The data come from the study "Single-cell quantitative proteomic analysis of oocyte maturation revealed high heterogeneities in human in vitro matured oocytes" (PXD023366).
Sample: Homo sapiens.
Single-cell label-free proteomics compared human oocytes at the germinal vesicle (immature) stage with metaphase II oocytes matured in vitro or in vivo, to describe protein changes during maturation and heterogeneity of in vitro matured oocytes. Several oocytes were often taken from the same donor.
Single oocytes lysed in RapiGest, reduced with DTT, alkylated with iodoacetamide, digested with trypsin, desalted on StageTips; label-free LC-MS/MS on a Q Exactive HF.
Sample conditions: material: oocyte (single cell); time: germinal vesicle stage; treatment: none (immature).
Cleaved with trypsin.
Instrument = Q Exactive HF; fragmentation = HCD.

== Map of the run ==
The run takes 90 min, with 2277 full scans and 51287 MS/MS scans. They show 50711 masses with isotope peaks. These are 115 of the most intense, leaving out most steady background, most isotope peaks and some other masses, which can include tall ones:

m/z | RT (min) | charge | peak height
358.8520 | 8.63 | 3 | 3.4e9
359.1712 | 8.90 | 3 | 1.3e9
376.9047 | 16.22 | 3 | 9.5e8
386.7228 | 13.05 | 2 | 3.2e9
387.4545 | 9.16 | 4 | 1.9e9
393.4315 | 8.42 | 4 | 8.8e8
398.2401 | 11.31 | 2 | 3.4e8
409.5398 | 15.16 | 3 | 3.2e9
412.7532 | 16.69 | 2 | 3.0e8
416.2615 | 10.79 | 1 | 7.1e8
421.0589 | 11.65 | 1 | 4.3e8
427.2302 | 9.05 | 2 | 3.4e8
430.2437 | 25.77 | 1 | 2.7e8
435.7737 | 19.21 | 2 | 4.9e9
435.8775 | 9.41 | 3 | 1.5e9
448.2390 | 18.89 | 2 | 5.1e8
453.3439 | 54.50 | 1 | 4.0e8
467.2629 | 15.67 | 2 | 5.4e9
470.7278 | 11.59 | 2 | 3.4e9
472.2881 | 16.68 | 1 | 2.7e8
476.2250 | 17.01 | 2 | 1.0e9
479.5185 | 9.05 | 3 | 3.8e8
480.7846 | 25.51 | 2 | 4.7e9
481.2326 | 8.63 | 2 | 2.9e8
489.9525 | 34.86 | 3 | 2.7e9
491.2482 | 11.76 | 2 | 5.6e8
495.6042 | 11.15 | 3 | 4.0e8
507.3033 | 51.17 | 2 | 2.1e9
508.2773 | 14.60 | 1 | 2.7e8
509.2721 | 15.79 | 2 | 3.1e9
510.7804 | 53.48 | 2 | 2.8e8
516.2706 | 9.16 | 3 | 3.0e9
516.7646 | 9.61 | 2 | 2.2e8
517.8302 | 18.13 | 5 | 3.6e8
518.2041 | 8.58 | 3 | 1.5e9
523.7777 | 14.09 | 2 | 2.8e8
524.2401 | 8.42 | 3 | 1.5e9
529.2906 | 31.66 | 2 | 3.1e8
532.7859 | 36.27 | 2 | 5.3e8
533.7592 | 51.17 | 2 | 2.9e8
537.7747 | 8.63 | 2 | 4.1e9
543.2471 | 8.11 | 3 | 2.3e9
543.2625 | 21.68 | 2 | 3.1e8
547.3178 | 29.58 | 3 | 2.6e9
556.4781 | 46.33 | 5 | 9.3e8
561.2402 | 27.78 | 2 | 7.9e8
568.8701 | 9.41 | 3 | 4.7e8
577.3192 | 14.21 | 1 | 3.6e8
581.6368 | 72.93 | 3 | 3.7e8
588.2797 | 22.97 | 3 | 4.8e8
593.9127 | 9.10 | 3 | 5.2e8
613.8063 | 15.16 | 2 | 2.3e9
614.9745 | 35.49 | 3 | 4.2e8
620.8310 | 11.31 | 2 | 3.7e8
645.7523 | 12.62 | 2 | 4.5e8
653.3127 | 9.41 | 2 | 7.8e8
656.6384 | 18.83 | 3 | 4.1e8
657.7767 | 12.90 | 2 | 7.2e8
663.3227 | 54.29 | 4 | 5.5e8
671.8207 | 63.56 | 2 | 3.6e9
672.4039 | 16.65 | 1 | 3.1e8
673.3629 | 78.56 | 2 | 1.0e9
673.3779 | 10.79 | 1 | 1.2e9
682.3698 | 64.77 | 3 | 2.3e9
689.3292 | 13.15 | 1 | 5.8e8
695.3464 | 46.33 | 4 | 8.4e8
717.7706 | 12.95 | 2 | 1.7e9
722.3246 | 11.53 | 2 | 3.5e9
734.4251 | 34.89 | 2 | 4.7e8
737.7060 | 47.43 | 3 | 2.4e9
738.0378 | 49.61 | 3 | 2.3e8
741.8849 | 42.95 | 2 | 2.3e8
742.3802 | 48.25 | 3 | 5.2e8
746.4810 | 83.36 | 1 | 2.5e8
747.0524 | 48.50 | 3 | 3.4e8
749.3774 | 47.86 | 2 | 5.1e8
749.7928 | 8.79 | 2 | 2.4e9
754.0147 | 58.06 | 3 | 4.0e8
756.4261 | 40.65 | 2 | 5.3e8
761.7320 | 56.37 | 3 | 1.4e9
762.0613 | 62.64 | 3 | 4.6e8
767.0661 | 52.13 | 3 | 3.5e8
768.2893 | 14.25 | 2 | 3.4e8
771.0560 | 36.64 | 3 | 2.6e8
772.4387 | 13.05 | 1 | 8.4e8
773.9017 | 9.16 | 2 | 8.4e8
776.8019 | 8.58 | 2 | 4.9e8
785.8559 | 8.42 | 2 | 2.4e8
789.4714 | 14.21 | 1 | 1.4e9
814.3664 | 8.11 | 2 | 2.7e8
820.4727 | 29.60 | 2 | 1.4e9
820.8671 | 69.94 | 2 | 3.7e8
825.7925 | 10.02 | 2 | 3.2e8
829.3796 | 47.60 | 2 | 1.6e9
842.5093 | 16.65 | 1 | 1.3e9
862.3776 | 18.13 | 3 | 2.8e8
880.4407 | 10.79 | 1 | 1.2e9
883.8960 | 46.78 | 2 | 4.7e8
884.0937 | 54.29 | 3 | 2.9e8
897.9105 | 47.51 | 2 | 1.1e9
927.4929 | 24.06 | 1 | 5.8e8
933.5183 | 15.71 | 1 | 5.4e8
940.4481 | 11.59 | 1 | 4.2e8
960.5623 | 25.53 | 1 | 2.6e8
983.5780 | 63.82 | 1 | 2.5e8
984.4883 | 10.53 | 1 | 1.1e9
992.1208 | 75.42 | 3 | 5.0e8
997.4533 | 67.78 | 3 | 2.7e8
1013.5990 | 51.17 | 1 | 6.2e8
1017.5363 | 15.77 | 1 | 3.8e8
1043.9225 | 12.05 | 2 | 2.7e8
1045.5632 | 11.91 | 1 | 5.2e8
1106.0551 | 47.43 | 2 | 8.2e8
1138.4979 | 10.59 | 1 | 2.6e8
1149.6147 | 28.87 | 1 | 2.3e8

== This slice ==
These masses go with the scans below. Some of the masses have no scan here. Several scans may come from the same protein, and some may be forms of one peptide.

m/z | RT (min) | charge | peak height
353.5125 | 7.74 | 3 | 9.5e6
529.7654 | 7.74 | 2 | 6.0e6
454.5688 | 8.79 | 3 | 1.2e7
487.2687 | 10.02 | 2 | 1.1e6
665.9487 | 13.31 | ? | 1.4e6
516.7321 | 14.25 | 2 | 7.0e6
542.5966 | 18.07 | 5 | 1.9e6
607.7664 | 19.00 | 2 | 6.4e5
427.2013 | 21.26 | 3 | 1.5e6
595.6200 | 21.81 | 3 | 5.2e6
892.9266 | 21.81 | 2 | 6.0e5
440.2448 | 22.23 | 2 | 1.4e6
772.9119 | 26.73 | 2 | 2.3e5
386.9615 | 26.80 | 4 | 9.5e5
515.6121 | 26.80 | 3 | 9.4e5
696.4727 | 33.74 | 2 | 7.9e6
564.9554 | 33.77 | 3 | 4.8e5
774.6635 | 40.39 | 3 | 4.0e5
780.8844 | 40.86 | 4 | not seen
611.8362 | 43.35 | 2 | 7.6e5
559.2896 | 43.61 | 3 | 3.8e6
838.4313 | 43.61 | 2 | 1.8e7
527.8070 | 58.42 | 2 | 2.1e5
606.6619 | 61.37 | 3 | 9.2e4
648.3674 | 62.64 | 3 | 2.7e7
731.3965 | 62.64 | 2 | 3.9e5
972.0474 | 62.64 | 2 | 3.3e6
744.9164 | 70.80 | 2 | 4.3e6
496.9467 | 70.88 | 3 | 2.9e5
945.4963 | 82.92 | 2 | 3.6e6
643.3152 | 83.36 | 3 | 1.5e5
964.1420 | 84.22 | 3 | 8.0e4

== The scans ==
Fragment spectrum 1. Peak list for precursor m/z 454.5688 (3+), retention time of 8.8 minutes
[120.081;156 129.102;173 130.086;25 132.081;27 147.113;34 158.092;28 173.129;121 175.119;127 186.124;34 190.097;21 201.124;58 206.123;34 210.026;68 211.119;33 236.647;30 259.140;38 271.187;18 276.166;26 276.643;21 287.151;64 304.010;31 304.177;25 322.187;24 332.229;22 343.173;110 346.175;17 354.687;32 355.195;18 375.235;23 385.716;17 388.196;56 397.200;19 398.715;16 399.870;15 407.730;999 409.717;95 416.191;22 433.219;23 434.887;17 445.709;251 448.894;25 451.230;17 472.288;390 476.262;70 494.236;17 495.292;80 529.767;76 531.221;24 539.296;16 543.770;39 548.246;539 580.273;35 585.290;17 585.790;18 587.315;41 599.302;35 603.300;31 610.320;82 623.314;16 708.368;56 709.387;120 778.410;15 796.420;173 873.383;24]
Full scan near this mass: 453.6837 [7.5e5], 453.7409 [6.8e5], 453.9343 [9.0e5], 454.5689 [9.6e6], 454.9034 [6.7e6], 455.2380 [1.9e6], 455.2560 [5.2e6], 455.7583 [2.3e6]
Shortlist: {"FREDARDPVTR": "secure, 99%"}
Protein: KH domain-containing protein 3 (KHDC3L, Q587J8)
Fragment assignments:
120.081,immonium F
158.092,y1-NH3
175.119,y1
236.647,y4++
259.140,y2-NH3
276.166,y2
287.151,b2-NH3
304.177,b2
343.173,int. DAR
375.235,y3
388.196,b6++
407.730,y7++
416.191,b3-NH3
433.219,b3
445.709,b7++
448.894,parent-NH3+++
472.288,y4
494.236,b8++
529.767,y9++
531.221,b4-NH3
543.770,b9++
548.246,b4
585.290,b10-H2O++
585.790,b10-H2O++ M+1
587.315,y5
599.302,y10-NH3++
873.383,b7-NH3
Likely interfering peptide: LSVDYGKK/2 at m/z 455.26, with y1 147.113, b2 201.124, y3 332.229, y4 495.292, y5 610.320, y6 709.387, y7 796.420

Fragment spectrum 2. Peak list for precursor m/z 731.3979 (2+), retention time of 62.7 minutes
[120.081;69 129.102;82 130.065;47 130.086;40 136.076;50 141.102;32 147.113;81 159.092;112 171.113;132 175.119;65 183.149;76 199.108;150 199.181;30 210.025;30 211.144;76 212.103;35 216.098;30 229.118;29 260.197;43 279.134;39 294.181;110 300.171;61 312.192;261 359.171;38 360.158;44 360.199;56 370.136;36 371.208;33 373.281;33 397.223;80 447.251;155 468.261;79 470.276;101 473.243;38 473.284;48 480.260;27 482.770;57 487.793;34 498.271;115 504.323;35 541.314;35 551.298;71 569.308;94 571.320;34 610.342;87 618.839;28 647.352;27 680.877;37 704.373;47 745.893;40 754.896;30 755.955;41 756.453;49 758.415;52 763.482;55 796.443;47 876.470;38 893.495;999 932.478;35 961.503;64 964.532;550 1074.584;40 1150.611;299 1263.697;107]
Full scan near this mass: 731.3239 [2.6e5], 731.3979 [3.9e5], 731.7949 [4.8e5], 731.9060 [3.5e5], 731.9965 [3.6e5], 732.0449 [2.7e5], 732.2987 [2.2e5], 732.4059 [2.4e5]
Shortlist: {"TPLWAPSVHIGQR": "probable, 90%"}
Protein: Astacin-like metalloendopeptidase (ASTL, Q6HA08)
Fragment assignments:
159.092,immonium W
171.113,a2
175.119,y1
183.149,int. PL-CO
199.108,b2
211.144,int. PL
294.181,b3-H2O
300.171,int. LW
312.192,b3
360.199,y3
371.208,int. LWA
397.223,int. PLW
447.251,y8++
468.261,int. PLWA
470.276,a4
473.284,y4
480.260,b4-H2O
482.770,y9++
498.271,b4
541.314,a5
551.298,b5-H2O
569.308,b5
610.342,y5
680.877,y12++
796.443,y7
876.470,y8-NH3
893.495,y8
964.532,y9
1150.611,y10
1263.697,y11

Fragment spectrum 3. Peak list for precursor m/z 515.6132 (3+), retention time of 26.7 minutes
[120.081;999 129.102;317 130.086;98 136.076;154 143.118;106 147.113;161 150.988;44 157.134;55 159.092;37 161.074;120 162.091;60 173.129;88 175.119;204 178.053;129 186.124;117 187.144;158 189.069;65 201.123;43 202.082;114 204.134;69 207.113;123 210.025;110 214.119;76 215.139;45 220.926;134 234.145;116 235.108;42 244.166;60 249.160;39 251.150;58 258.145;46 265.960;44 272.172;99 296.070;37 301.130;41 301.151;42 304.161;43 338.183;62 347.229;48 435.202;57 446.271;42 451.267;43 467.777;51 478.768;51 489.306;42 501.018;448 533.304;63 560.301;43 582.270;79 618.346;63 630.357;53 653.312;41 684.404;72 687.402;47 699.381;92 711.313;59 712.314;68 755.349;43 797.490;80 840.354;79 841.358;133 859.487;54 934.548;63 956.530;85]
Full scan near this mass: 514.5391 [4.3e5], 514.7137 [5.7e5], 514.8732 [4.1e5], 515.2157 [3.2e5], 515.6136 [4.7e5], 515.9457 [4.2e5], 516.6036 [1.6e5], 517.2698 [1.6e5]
Shortlist: {"FSNVYHLSIHISK": "secure, 99%"}
Protein: PITH domain-containing protein 1 (PITHD1, Q9GZP4)
Fragment assignments:
120.081,immonium F
129.102,y1-H2O
130.086,y1-NH3
136.076,immonium Y
147.113,y1
207.113,a2
234.145,y2
235.108,b2
301.151,int. SNV
338.183,int. HLS
347.229,y3
451.267,int. HLSI
467.777,y8++
684.404,y6
699.381,y12++
797.490,y7
934.548,y8
Likely interfering peptide: GMEEFMER/2 at m/z 514.71, with y1 175.119, b2 189.069, y2 304.161, y3 435.202, y4 582.270, y5 711.313, y6 840.354

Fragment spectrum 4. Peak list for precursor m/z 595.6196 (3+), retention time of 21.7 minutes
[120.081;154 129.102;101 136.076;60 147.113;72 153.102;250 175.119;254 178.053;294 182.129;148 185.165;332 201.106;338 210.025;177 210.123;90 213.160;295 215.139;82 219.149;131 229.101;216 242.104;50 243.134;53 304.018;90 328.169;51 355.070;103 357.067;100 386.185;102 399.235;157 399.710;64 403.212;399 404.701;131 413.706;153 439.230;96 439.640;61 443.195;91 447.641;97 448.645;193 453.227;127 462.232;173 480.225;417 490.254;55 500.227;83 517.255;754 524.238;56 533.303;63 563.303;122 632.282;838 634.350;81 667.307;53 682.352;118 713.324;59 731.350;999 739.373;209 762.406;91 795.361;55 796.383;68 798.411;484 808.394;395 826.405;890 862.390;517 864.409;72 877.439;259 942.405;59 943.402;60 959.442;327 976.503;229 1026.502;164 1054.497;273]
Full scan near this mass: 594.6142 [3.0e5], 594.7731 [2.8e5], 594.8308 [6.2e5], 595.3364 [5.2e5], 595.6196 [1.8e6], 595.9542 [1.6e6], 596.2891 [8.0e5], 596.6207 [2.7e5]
Shortlist: {"IERPGEGSPMVDNPMR": "secure, 99%"}
Protein: E3 ubiquitin-protein ligase UHRF1 (UHRF1, Q96T88)
Fragment assignments:
175.119,y1
201.106,int. PM-CO
215.139,a2
229.101,int. PM
243.134,b2
328.169,int. PMV
386.185,y3-NH3
399.235,b3
403.212,y3
404.701,b8-H2O++
413.706,b8++
443.195,int. PMVD
453.227,b9-H2O++
462.232,b9++
480.225,y8++
500.227,y4-NH3
517.255,y4
632.282,y5
682.352,b6
731.350,y6
739.373,b7
798.411,a8
808.394,b8-H2O
826.405,b8
862.390,y7
959.442,y8
1026.502,a10
1054.497,b10

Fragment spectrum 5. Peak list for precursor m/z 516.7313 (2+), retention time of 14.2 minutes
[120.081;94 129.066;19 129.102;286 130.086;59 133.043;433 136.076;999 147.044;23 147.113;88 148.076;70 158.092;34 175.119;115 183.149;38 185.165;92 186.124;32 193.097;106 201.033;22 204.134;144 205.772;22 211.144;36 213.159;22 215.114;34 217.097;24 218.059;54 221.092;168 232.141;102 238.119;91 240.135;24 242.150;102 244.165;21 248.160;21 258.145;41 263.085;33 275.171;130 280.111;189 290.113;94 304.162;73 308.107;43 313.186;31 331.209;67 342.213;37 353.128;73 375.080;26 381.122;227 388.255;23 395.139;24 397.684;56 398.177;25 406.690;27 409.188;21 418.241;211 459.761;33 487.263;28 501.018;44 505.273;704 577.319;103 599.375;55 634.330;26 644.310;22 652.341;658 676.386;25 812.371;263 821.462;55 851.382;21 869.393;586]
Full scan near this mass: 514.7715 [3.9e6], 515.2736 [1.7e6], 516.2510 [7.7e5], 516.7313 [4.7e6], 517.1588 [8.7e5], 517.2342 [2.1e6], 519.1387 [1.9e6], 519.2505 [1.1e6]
Shortlist: {"YGC(cam)FSSVGR": "secure, 99%"}
Protein: Astacin-like metalloendopeptidase (ASTL, Q6HA08)
Fragment assignments:
120.081,immonium F
133.043,immonium C(cam)
136.076,immonium Y
158.092,y1-NH3
175.119,y1
193.097,a2
215.114,y2-NH3
218.059,int. GC(cam)
221.092,b2
232.141,y2
280.111,int. C(cam)F-CO
308.107,int. C(cam)F
331.209,y3
353.128,a3
381.122,b3
395.139,int. C(cam)FS
397.684,y7-H2O++
398.177,y7-NH3++
406.690,y7++
418.241,y4
487.263,y5-H2O
505.273,y5
634.330,y6-H2O
652.341,y6
812.371,y7
851.382,y8-H2O
869.393,y8

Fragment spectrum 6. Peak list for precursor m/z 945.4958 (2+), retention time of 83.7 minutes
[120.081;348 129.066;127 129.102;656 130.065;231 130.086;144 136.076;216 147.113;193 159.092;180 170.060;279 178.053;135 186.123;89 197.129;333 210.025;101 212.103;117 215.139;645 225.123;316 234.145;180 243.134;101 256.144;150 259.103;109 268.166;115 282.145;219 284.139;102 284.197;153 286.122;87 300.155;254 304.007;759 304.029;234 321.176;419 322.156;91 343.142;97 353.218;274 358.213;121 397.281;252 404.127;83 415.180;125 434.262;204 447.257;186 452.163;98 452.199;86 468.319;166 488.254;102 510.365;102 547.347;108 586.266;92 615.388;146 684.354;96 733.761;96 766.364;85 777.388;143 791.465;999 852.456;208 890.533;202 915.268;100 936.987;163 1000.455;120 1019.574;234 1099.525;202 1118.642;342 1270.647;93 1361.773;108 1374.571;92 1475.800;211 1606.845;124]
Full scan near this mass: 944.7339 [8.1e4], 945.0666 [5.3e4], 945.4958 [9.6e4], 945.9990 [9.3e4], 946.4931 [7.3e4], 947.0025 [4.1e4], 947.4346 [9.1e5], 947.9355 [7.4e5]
Shortlist: {"WPMGGSGVVEVPFLLSSK": "secure, 99%"}
Protein: Astacin-like metalloendopeptidase (ASTL, Q6HA08)
Fragment assignments:
120.081,immonium F
129.102,y1-H2O
130.086,y1-NH3
147.113,y1
159.092,immonium W
234.145,y2
256.144,a2
259.103,int. GGSG
284.139,b2
286.122,int. PMG
321.176,y3
343.142,int. PMGG
358.213,int. PFL
415.180,b3
434.262,y4
547.347,y5
791.465,y7
852.456,y17++
890.533,y8
936.987,parent-NH3++
1000.455,b10
1019.574,y9
1099.525,b11
1118.642,y10
1361.773,y13
1475.800,y15
1606.845,y16

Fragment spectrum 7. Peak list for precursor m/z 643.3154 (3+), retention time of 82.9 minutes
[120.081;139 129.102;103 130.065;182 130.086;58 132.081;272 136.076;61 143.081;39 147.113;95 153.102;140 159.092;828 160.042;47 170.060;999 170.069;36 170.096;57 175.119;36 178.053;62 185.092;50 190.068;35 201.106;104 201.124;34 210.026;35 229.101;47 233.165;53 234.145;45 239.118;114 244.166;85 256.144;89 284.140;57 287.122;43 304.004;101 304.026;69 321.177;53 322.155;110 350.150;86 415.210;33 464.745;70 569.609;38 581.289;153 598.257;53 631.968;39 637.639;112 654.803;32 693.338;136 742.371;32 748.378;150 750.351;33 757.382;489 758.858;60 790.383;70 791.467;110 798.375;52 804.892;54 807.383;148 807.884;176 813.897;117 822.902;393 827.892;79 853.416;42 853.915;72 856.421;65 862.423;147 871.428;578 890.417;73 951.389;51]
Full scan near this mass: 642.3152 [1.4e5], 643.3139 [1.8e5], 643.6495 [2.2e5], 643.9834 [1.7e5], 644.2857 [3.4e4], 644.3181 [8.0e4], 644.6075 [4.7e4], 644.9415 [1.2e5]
Shortlist: {"WPMGGSGVVEVPFLLSSK, carrying a calcium ion in place of two protons (+37.947 Da) at an undetermined site": "uncertain, 40%"}
Protein: Astacin-like metalloendopeptidase (ASTL, Q6HA08), if the peptide is right
Fragment assignments:
120.081,immonium F
129.102,y1-H2O
130.086,y1-NH3
147.113,y1
159.092,immonium W
201.106,int. PM-CO
201.124,int. LS
229.101,int. PM
234.145,y2
256.144,a2
284.140,b2
321.177,y3
581.289,y17+++
637.639,parent-NH3+++
748.378,y15-H2O++
757.382,y15++
791.467,y7
813.897,y16-H2O++
822.902,y16++
862.423,y17-H2O++

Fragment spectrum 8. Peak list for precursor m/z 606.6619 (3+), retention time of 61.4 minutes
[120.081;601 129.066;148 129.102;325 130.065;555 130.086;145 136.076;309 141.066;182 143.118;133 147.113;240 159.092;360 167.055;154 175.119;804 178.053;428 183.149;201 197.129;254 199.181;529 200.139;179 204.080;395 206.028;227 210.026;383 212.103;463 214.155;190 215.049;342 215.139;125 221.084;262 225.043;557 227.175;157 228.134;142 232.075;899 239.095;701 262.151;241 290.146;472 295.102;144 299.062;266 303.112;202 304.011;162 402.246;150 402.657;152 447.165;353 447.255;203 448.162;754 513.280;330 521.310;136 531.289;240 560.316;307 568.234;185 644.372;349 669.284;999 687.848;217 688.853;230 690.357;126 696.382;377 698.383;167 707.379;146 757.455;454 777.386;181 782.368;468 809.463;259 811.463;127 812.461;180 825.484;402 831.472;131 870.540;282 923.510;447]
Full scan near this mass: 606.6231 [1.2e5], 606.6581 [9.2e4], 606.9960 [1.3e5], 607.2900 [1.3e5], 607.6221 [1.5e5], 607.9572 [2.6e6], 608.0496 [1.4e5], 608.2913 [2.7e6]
Shortlist: {"FGHLGLAINLITYDDR": "probable, 90%"}
Protein: Probable ATP-dependent RNA helicase DDX6 (DDX6, P26196)
Fragment assignments:
120.081,immonium F
136.076,immonium Y
175.119,y1
290.146,y2
568.234,y4
669.284,y5
696.382,b7
782.368,y6
809.463,b8
923.510,b9

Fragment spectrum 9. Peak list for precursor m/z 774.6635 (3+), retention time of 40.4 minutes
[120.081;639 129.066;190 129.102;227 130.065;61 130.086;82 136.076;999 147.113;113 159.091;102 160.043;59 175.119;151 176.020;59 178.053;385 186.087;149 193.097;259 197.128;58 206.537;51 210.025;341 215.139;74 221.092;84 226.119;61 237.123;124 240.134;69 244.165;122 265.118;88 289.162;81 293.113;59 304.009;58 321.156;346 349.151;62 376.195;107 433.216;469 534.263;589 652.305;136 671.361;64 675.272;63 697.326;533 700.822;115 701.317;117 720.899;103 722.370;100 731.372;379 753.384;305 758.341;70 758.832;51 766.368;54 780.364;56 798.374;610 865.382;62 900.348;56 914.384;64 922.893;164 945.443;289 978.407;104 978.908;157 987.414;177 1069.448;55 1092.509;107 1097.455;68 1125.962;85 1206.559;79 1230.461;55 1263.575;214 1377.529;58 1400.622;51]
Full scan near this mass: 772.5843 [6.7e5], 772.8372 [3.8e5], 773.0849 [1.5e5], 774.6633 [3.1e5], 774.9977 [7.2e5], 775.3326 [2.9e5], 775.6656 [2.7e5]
Shortlist: {"AGGYEDDVDHGNFFTYTGSGGR": "secure, 99%"}
Protein: E3 ubiquitin-protein ligase UHRF1 (UHRF1, Q96T88)
Fragment assignments:
120.081,immonium F
129.066,b2
136.076,immonium Y
175.119,y1
186.087,b3
193.097,int. GY-CO
221.092,int. GY
237.123,int. TY-CO
265.118,int. TY
289.162,y3
293.113,int. YE
321.156,a4
349.151,b4
376.195,y4
433.216,y5
534.263,y6
697.326,y7
700.822,y13++
701.317,y13++ M+1
758.341,y14++
780.364,y8-H2O
798.374,y8
865.382,y16++
914.384,y17-NH3++
922.893,y17++
945.443,y9
978.407,y18-H2O++
978.908,y18-NH3++
987.414,y18++
1092.509,y10
1097.455,y20++
1125.962,y21++
1206.559,y11
1230.461,b12
1263.575,y12
1377.529,b13
1400.622,y13

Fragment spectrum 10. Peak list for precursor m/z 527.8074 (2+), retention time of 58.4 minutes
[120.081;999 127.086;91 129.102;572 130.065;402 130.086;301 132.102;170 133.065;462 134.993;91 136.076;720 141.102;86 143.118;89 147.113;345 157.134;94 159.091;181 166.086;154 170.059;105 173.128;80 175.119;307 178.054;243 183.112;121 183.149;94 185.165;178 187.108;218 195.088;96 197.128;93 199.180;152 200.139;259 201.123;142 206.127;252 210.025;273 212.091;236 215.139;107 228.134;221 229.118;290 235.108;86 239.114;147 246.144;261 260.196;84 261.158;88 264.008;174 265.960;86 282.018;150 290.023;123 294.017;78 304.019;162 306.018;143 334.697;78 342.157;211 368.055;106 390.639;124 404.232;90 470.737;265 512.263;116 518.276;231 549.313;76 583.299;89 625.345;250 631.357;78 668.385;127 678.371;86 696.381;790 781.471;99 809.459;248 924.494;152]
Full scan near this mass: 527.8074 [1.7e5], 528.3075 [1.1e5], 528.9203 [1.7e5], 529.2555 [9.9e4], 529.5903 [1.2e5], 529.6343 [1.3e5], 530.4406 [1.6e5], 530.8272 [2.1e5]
Shortlist: {"FGHLGLAINL": "secure, 99%"}
Protein: Probable ATP-dependent RNA helicase DDX6 (DDX6, P26196)
Fragment assignments:
120.081,immonium F
132.102,y1
228.134,y2-H2O
229.118,y2-NH3
246.144,y2
342.157,b3
512.263,b5
625.345,b6
668.385,a7
678.371,b7-H2O
696.381,b7
781.471,a8
809.459,b8

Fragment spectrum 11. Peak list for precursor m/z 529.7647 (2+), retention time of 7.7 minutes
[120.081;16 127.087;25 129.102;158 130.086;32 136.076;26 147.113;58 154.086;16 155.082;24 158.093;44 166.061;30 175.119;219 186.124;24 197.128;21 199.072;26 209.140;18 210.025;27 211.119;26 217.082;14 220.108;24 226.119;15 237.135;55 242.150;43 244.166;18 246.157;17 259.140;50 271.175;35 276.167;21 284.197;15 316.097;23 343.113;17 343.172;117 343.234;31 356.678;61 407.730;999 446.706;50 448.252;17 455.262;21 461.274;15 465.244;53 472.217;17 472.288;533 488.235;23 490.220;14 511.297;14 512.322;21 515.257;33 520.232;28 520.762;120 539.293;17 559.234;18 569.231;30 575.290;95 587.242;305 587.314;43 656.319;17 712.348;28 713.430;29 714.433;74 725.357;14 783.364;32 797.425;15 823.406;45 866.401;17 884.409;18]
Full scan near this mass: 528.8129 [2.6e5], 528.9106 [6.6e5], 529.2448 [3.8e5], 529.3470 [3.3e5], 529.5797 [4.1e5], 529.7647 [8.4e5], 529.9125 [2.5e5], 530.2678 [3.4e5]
Compared with scan 1, the neutral mass is about 303.17 Da lighter. The peaks in common include that scan's y1, y2, y4, y5 and y7++.
Shortlist: {"EDARDPVTR": "secure, 99%"}
Protein: KH domain-containing protein 3 (KHDC3L, Q587J8)
Fragment assignments:
158.093,y1-NH3
175.119,y1
197.128,int. PV
217.082,a2
259.140,y2-NH3
276.167,y2
343.172,int. DAR
407.730,y7++
455.262,y4-NH3
465.244,y8++
472.217,b4
472.288,y4
520.762,parent-H2O++
569.231,b5-H2O
587.242,b5
587.314,y5
783.364,b7
797.425,y7-NH3
866.401,b8-H2O
884.409,b8

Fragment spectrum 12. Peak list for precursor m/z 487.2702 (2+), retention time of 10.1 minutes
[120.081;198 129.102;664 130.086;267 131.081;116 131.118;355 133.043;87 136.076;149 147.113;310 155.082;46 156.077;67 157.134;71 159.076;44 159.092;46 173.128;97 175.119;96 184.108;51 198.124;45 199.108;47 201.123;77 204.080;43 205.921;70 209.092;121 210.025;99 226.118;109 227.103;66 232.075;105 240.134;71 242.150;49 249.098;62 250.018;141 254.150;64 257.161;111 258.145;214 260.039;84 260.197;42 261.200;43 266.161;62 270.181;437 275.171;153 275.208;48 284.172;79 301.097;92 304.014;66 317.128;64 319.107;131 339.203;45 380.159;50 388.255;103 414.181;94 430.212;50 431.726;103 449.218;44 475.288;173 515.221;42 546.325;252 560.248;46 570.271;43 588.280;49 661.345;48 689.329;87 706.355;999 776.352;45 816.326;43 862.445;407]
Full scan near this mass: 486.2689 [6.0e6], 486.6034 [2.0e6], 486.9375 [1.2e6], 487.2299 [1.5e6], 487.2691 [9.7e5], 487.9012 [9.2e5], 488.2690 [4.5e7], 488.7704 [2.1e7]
Shortlist: {"LAQDVATQK": "secure, 98%"}
Protein: KH domain-containing protein 3 (KHDC3L, Q587J8)
Fragment assignments:
129.102,y1-H2O
130.086,y1-NH3
147.113,y1
157.134,a2
257.161,y2-H2O
258.145,y2-NH3
275.171,y2
546.325,y5
661.345,y6

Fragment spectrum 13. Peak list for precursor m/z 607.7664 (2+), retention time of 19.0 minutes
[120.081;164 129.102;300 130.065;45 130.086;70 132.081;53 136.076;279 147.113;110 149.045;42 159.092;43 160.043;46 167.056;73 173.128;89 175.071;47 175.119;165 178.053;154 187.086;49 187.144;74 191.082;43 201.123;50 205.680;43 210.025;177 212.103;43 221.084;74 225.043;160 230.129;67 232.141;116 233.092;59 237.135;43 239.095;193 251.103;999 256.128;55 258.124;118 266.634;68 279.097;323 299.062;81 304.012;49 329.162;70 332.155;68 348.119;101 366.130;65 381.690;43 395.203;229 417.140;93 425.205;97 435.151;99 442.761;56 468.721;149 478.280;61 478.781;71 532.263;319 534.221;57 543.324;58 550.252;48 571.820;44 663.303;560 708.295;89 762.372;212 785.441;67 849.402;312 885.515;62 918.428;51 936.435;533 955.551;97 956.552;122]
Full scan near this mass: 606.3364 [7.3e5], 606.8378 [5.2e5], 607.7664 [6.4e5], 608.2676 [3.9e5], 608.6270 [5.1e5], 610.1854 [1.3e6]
Shortlist: {"DYSSVMHYGR": "secure, 99%"}
Protein: Astacin-like metalloendopeptidase (ASTL, Q6HA08)
Fragment assignments:
136.076,immonium Y
175.071,int. SS
175.119,y1
232.141,y2
251.103,a2
279.097,b2
332.155,y5++
348.119,b3-H2O
366.130,b3
381.690,y6++
395.203,y3
425.205,y7++
435.151,b4-H2O
468.721,y8++
532.263,y4
534.221,b5-H2O
550.252,y9++
663.303,y5
762.372,y6
849.402,y7
918.428,y8-H2O
936.435,y8

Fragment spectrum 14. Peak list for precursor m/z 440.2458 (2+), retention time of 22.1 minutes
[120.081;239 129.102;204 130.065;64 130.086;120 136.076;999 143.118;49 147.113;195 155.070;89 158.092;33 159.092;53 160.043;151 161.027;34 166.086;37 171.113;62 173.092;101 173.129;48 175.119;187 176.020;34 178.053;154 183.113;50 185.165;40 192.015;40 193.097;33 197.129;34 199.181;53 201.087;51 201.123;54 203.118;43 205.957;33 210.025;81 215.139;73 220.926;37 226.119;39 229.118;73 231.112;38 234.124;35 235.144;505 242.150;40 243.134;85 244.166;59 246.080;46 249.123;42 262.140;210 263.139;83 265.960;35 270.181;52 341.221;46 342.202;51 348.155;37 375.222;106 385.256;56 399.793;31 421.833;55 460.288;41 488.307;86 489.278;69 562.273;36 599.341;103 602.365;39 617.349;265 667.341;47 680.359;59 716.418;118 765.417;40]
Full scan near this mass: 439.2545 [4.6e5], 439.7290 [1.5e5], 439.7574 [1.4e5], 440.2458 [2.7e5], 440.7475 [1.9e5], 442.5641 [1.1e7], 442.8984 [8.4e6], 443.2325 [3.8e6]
Shortlist: {"YVELLDK": "secure, 99%"}
Protein: AP-1 complex subunit sigma-1A (AP1S1, P61966) (or a close relative)
Fragment assignments:
129.102,y1-H2O
130.086,y1-NH3
136.076,immonium Y
147.113,y1
201.123,int. VE-CO
215.139,int. EL-CO
229.118,int. VE
235.144,a2
243.134,int. EL
262.140,y2
263.139,b2
342.202,int. VEL
375.222,y3
488.307,y4
599.341,y5-H2O
617.349,y5
716.418,y6

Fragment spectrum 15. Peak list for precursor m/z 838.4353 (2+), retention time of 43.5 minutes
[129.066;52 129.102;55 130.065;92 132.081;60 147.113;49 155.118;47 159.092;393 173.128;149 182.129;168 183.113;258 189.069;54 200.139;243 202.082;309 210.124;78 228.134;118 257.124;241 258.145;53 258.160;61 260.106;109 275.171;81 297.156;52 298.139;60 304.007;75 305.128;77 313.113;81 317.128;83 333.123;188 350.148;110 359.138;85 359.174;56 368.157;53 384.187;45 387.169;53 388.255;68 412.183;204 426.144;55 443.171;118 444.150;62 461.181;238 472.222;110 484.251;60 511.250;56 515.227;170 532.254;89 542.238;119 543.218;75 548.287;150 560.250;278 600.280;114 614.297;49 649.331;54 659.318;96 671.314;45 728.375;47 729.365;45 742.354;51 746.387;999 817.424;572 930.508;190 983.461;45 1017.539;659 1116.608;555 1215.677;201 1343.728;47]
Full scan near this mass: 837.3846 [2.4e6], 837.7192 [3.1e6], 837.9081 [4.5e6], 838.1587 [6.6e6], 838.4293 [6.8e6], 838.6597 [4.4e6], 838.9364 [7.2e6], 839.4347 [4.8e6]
Shortlist: {"SGGMQVVSLAPTC(cam)LQK": "secure, 99%"}
Protein: Astacin-like metalloendopeptidase (ASTL, Q6HA08)
Fragment assignments:
129.102,y1-H2O
147.113,y1
189.069,int. GM
200.139,int. QV-CO
202.082,b3
228.134,int. QV
258.145,y2-NH3
260.106,int. MQ
275.171,y2
305.128,a4
317.128,int. GMQ
333.123,b4
359.138,int. PTC(cam)
359.174,int. MQV
388.255,y3
443.171,b5-H2O
444.150,b5-NH3
461.181,b5
472.222,int. PTC(cam)L
532.254,a6
542.238,b6-H2O
543.218,b6-NH3
548.287,y4
560.250,b6
600.280,int. PTC(cam)LQ
649.331,y5
659.318,b7
728.375,y6-H2O
729.365,y6-NH3
746.387,y6
817.424,y7
930.508,y8
1017.539,y9
1116.608,y10
1215.677,y11
1343.728,y12

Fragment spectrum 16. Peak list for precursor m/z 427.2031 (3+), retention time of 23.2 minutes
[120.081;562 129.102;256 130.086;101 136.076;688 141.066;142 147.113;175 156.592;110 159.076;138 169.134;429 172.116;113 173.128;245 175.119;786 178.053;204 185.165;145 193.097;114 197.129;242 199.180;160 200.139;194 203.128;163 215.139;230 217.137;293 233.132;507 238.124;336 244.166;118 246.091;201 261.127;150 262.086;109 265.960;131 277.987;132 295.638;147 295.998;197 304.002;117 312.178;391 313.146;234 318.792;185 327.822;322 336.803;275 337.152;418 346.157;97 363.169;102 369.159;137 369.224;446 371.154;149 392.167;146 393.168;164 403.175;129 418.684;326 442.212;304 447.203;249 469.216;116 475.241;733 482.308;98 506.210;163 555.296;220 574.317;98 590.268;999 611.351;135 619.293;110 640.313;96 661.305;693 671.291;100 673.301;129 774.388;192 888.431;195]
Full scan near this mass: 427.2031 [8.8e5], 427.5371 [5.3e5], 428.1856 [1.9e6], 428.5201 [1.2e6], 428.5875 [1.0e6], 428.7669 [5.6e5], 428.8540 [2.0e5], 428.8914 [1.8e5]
Shortlist: {"M(ox)IMNLADYHR": "probable, 95%"}
Protein: KH domain-containing protein 3 (KHDC3L, Q587J8)
Fragment assignments:
136.076,immonium Y
156.592,y2++
175.119,y1
197.129,b2-CH4SO
233.132,a2
238.124,y3++
246.091,int. MN
261.127,b2
295.638,y4++
312.178,y2
392.167,b3
442.212,b4-CH4SO
475.241,y3
506.210,b4
555.296,b5-CH4SO
590.268,y4
619.293,b5
661.305,y5
673.301,b6-NH3
774.388,y6
888.431,y7

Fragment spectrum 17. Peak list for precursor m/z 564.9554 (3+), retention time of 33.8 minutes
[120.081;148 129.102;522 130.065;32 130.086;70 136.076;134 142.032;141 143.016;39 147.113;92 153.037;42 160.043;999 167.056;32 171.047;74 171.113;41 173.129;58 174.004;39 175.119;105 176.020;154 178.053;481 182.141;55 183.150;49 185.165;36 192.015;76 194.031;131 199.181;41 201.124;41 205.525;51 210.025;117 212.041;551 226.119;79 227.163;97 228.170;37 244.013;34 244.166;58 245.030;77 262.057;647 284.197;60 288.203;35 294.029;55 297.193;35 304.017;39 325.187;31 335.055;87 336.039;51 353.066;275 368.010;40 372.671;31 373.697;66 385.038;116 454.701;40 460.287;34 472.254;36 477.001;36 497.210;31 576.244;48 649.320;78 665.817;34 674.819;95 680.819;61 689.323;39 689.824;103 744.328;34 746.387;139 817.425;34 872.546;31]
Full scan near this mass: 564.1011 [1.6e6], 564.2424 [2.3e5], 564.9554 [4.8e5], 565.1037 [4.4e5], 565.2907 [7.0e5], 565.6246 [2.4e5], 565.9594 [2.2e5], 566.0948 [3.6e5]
Shortlist: {"SGGM(ox)QVVSLAPTC(cam)LQK isolated at M+1": "uncertain, 50%"}
Protein: Astacin-like metalloendopeptidase (ASTL, Q6HA08), if the peptide is right
Fragment assignments:
129.102,y1-H2O
130.086,y1-NH3
147.113,y1
373.697,y6++
576.244,b6
744.328,b8-H2O
746.387,y6
817.425,y7

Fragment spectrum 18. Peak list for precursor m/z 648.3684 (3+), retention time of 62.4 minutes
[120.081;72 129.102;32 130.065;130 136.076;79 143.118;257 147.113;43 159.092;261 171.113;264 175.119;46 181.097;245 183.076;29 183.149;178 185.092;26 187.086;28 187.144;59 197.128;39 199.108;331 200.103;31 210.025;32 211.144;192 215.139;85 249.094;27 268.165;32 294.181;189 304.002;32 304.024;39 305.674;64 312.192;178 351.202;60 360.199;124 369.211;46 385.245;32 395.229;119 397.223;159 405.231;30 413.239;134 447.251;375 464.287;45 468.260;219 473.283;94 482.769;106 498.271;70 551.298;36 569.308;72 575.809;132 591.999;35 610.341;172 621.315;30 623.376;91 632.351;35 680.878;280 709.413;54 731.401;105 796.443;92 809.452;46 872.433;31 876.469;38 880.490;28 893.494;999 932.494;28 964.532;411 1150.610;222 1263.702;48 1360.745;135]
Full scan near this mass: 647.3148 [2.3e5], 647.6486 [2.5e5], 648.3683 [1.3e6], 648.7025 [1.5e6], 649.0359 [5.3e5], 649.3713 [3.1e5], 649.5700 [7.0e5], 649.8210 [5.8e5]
Against scan 2, the neutral mass is about 481.30 Da heavier. The two peak together, so the shorter may have broken off the longer in the ion source. Shared peaks include scan 2's y7, y8, y8++, y9, y9++, y10, y11 and y12++.
Shortlist: {"GLPTITPLWAPSVHIGQR": "secure, 99%"}
Protein: Astacin-like metalloendopeptidase (ASTL, Q6HA08)
Fragment assignments:
143.118,a2
159.092,immonium W
171.113,b2
175.119,y1
181.097,int. PT-H2O
183.149,int. LP-CO
185.092,int. PS
187.144,int. TI-CO
197.128,int. TI-H2O
199.108,int. PT
211.144,int. LP
215.139,int. TI
268.165,b3
294.181,int. LPT-H2O
305.674,y5++
312.192,int. LPT
351.202,b4-H2O
360.199,y3
369.211,b4
397.223,int. PLW
413.239,int. PTIT
447.251,y8++
464.287,b5-H2O
468.260,int. PLWA
473.283,y4
482.769,y9++
498.271,int. TPLW
575.809,y10++
610.341,y5
623.376,int. PTITPL
632.351,y11++
680.878,y12++
709.413,y6
731.401,y13++
796.443,y7
876.469,y8-NH3
893.494,y8
964.532,y9
1150.610,y10
1263.702,y11
1360.745,y12

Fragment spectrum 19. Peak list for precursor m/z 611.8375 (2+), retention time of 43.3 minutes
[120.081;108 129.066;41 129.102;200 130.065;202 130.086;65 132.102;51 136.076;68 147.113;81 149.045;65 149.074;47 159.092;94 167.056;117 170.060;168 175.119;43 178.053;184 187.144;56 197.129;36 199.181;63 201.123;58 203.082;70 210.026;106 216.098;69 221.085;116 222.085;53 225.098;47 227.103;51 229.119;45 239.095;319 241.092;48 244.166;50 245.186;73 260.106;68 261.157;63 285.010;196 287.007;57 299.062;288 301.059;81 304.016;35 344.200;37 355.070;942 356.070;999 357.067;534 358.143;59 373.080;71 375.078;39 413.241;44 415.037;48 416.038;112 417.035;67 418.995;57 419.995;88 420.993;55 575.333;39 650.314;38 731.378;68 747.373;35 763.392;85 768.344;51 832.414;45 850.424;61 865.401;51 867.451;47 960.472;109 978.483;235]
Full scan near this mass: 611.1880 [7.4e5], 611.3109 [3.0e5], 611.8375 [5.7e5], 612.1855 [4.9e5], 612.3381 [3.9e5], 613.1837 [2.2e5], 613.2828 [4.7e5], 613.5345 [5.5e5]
Shortlist: {"IPHVQGMSQIL": "favoured, 80%"}
Protein: KH domain-containing protein 3 (KHDC3L, Q587J8), if the peptide is right
Fragment assignments:
132.102,y1
245.186,y2
575.333,b5
763.392,b7
832.414,b8-H2O
850.424,b8
960.472,b9-H2O
978.483,b9

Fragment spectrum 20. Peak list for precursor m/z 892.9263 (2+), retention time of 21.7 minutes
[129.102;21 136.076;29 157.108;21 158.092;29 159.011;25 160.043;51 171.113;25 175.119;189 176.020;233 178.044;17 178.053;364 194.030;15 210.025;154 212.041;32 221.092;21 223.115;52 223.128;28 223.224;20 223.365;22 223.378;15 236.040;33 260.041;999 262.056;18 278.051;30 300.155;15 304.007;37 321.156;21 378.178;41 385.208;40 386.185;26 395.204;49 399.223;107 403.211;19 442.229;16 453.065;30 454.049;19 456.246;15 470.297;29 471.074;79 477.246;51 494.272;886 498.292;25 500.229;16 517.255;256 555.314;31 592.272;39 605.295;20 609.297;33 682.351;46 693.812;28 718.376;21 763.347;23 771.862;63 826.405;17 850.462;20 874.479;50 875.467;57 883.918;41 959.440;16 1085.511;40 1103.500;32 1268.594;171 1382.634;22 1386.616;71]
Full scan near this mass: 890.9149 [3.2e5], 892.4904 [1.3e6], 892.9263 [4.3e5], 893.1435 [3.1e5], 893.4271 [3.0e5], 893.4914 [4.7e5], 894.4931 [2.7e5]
The same neutral mass as scan 4, at another charge and at about the same time. The peaks in common include that scan's b6, b8, y1, y3, y4 and y8.
Shortlist: {"IERPGEGSPMVDNPMR": "probable, 90%"}
Protein: E3 ubiquitin-protein ligase UHRF1 (UHRF1, Q96T88)
Fragment assignments:
157.108,y1-H2O
158.092,y1-NH3
175.119,y1
386.185,y3-NH3
403.211,y3
500.229,y4-NH3
517.255,y4
682.351,b6
693.812,y13++
763.347,y14-NH3++
771.862,y14++
826.405,b8
883.918,parent-H2O++
959.440,y8
1103.500,y10
1268.594,b12
1382.634,b13
1386.616,y13

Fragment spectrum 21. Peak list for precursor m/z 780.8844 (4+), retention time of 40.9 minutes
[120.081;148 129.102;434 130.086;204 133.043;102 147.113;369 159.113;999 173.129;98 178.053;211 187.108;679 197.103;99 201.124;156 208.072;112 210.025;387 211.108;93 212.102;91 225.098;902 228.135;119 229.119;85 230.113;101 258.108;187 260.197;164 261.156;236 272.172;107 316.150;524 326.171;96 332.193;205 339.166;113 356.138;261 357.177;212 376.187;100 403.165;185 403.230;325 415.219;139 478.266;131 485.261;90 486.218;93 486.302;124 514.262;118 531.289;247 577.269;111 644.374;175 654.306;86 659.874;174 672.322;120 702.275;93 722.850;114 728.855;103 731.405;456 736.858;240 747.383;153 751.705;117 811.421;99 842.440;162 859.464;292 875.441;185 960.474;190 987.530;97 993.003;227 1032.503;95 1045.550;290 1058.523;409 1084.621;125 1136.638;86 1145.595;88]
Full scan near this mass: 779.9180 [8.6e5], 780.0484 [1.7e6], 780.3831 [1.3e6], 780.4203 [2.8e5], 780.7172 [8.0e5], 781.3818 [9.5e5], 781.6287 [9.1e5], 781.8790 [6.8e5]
Shortlist: {"SVEVQEVGTQGSPVEVQEAGTQQSLQAANK, carrying a sodium ion in place of a proton (+21.982 Da) at an undetermined site": "probable, 90%"}
Protein: KH domain-containing protein 3 (KHDC3L, Q587J8)
Fragment assignments:
129.102,y1-H2O
130.086,y1-NH3
147.113,y1
159.113,a2
173.129,int. SL-CO
187.108,b2
201.124,int. SL
211.108,int. VE-H2O
212.102,int. TQ-H2O
228.135,int. VQ
229.119,int. VE
230.113,int. TQ
258.108,int. QE
261.156,y2
316.150,b3
332.193,y3
339.166,int. EVQ-H2O
357.177,int. EVQ
403.230,y4
415.219,b4
485.261,y9-H2O++
486.218,int. EVQE
514.262,y5-NH3
531.289,y5
644.374,y6
654.306,b6-H2O
672.322,b6
728.855,y14-NH3++
731.405,y7
842.440,y8-NH3
859.464,y8
960.474,y18++
987.530,y9
1032.503,y20++
1145.595,y11

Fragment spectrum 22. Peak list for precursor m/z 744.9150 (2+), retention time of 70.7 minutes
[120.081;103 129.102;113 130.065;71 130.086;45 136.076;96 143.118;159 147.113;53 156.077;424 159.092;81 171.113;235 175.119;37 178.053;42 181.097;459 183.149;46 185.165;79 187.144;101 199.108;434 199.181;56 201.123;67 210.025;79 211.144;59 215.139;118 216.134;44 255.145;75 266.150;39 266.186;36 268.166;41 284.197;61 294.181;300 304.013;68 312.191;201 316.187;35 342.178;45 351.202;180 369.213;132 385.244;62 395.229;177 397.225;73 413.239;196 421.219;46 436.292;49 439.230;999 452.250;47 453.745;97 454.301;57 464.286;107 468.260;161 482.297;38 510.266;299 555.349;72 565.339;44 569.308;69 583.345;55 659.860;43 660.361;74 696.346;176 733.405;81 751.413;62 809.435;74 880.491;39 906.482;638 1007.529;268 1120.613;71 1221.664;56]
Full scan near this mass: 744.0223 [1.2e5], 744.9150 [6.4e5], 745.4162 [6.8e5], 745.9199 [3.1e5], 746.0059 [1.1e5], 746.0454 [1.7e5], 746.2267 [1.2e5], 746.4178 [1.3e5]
Relative to scan 18, the neutral mass is about 454.27 Da lighter. The peaks in common include scan 18's b2, b3 and b4. Moved by the same mass: scan 18's y5 to 156.077 (y1 here), y6 to 255.145 (y2 here), y7 to 342.178 (y3 here), y8 to 439.230 (y4 here), y9 to 510.266 (y5 here).
Shortlist: {"GLPTITPLWAPSVH": "secure, 99%"}
Protein: Astacin-like metalloendopeptidase (ASTL, Q6HA08)
Fragment assignments:
143.118,a2
156.077,y1
159.092,immonium W
171.113,b2
181.097,int. PT-H2O
183.149,int. LP-CO
187.144,int. TI-CO
199.108,int. PT
211.144,int. LP
215.139,int. TI
255.145,y2
268.166,b3
294.181,int. LPT-H2O
312.191,int. LPT
316.187,int. TIT
342.178,y3
351.202,b4-H2O
369.213,b4
397.225,int. PLW
413.239,int. PTIT
421.219,y4-H2O
439.230,y4
453.745,y8++
454.301,a5
464.286,b5-H2O
468.260,int. PLWA
482.297,b5
510.266,y5
555.349,a6
565.339,b6-H2O
583.345,b6
659.860,y12++
696.346,y6
809.435,y7
906.482,y8
1007.529,y9
1120.613,y10
1221.664,y11

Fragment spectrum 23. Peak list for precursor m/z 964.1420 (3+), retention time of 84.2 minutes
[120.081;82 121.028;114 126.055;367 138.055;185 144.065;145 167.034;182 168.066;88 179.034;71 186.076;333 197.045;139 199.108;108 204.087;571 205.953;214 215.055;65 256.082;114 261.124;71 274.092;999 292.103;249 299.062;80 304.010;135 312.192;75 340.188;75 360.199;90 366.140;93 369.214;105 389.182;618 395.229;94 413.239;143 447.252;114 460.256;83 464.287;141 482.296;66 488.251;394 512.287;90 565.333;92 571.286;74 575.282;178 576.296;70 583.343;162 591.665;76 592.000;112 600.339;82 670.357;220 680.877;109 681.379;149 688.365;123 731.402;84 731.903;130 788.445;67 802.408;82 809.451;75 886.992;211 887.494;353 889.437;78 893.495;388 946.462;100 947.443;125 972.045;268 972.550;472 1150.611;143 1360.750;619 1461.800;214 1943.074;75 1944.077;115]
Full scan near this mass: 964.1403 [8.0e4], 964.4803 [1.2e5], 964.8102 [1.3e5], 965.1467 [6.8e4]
Shortlist: {"GLPTITPLWAPSVHIGQR + O-linked sugar of composition HexNAc1Hex1NeuAc2 (+947.323 Da) (site open)": "probable, 90%"}
Protein: Astacin-like metalloendopeptidase (ASTL, Q6HA08)
Fragment assignments:
138.055,ox HexNAc fragment
144.065,ox HexNAc fragment
168.066,ox HexNAc-2H2O
186.076,ox HexNAc-H2O
199.108,int. PT
204.087,ox HexNAc
274.092,ox NeuAc-H2O
292.103,ox NeuAc
312.192,int. LPT
360.199,y3
366.140,ox HexHexNAc
369.214,b4
413.239,int. PTIT
447.252,y8++
464.287,b5-H2O
482.296,b5
565.333,b6-H2O
583.343,b6
591.665,y16+++
592.000,y16+++ M+1
680.877,y12++
681.379,y12++ M+1
731.402,y13++
731.903,y13++ M+1
886.992,y16++
887.494,y16++ M+1
893.495,y8
972.045,Y0++
972.550,Y0++ M+1
1150.611,y10
1360.750,y12
1461.800,y13
1943.074,Y0
1944.077,Y0 M+1

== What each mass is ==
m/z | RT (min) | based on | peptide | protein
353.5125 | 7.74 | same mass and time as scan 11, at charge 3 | EDARDPVTR | KHDC3L
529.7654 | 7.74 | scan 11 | EDARDPVTR | KHDC3L
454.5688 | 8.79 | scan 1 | FREDARDPVTR | KHDC3L
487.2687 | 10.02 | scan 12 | LAQDVATQK | KHDC3L
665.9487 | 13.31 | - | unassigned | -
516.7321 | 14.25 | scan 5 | YGC(cam)FSSVGR | ASTL
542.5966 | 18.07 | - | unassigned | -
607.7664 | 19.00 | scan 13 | DYSSVMHYGR | ASTL
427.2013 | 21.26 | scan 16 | M(ox)IMNLADYHR | KHDC3L
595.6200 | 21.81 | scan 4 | IERPGEGSPMVDNPMR | UHRF1
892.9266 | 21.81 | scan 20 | IERPGEGSPMVDNPMR | UHRF1
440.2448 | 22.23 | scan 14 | YVELLDK | AP1S1 (or a close relative)
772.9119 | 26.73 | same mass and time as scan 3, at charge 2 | FSNVYHLSIHISK | PITHD1
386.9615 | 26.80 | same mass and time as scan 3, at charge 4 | FSNVYHLSIHISK | PITHD1
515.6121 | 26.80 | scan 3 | FSNVYHLSIHISK | PITHD1
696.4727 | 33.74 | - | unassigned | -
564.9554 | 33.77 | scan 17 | SGGM(ox)QVVSLAPTC(cam)LQK isolated at M+1 (uncertain) | ASTL, if the peptide is right
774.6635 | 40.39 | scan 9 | AGGYEDDVDHGNFFTYTGSGGR | UHRF1
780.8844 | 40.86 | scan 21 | SVEVQEVGTQGSPVEVQEAGTQQSLQAANK and a sodium ion in place of a proton (+21.982 Da), position not fixed by the fragments | KHDC3L
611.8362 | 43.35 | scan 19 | IPHVQGMSQIL (uncertain) | KHDC3L, if the peptide is right
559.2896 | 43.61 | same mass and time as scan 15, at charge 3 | SGGMQVVSLAPTC(cam)LQK | ASTL
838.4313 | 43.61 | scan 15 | SGGMQVVSLAPTC(cam)LQK | ASTL
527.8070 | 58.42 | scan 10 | FGHLGLAINL | DDX6
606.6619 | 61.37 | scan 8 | FGHLGLAINLITYDDR | DDX6
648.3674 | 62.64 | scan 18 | GLPTITPLWAPSVHIGQR | ASTL
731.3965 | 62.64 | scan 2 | TPLWAPSVHIGQR | ASTL
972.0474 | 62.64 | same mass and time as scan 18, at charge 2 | GLPTITPLWAPSVHIGQR | ASTL
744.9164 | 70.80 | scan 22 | GLPTITPLWAPSVH | ASTL
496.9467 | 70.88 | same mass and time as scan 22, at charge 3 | GLPTITPLWAPSVH | ASTL
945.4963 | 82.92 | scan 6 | WPMGGSGVVEVPFLLSSK | ASTL
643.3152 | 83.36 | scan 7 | WPMGGSGVVEVPFLLSSK with a calcium ion in place of two protons (+37.947 Da) (unlocalised) (only a guess) | ASTL, if the peptide is right
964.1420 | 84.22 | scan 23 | GLPTITPLWAPSVHIGQR with O-linked sugar of composition HexNAc1Hex1NeuAc2 (+947.323 Da); the site is not settled | ASTL

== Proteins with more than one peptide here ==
- Scans 1, 11, 12, 16 and 21: 5 peptides of KH domain-containing protein 3 (KHDC3L, Q587J8). These scans cover residues 102-111, 122-130, 159-188 and 206-216 of its 217 residues. Scan 19 may belong here too.
- Scans 2, 5, 6, 13, 15, 18, 22 and 23: 7 peptides of Astacin-like metalloendopeptidase (ASTL, Q6HA08). These scans cover residues 94-111, 151-175, 231-240 and 247-264 of its 431 residues. Scans 7 and 17 may belong here too.
- Scans 4, 9 and 20: 2 peptides of E3 ubiquitin-protein ligase UHRF1 (UHRF1, Q96T88). These scans cover residues 280-295 and 463-484 of its 793 residues.
- Scans 8 and 10: 2 peptides of Probable ATP-dependent RNA helicase DDX6 (DDX6, P26196). These scans cover residues 428-443 of its 483 residues.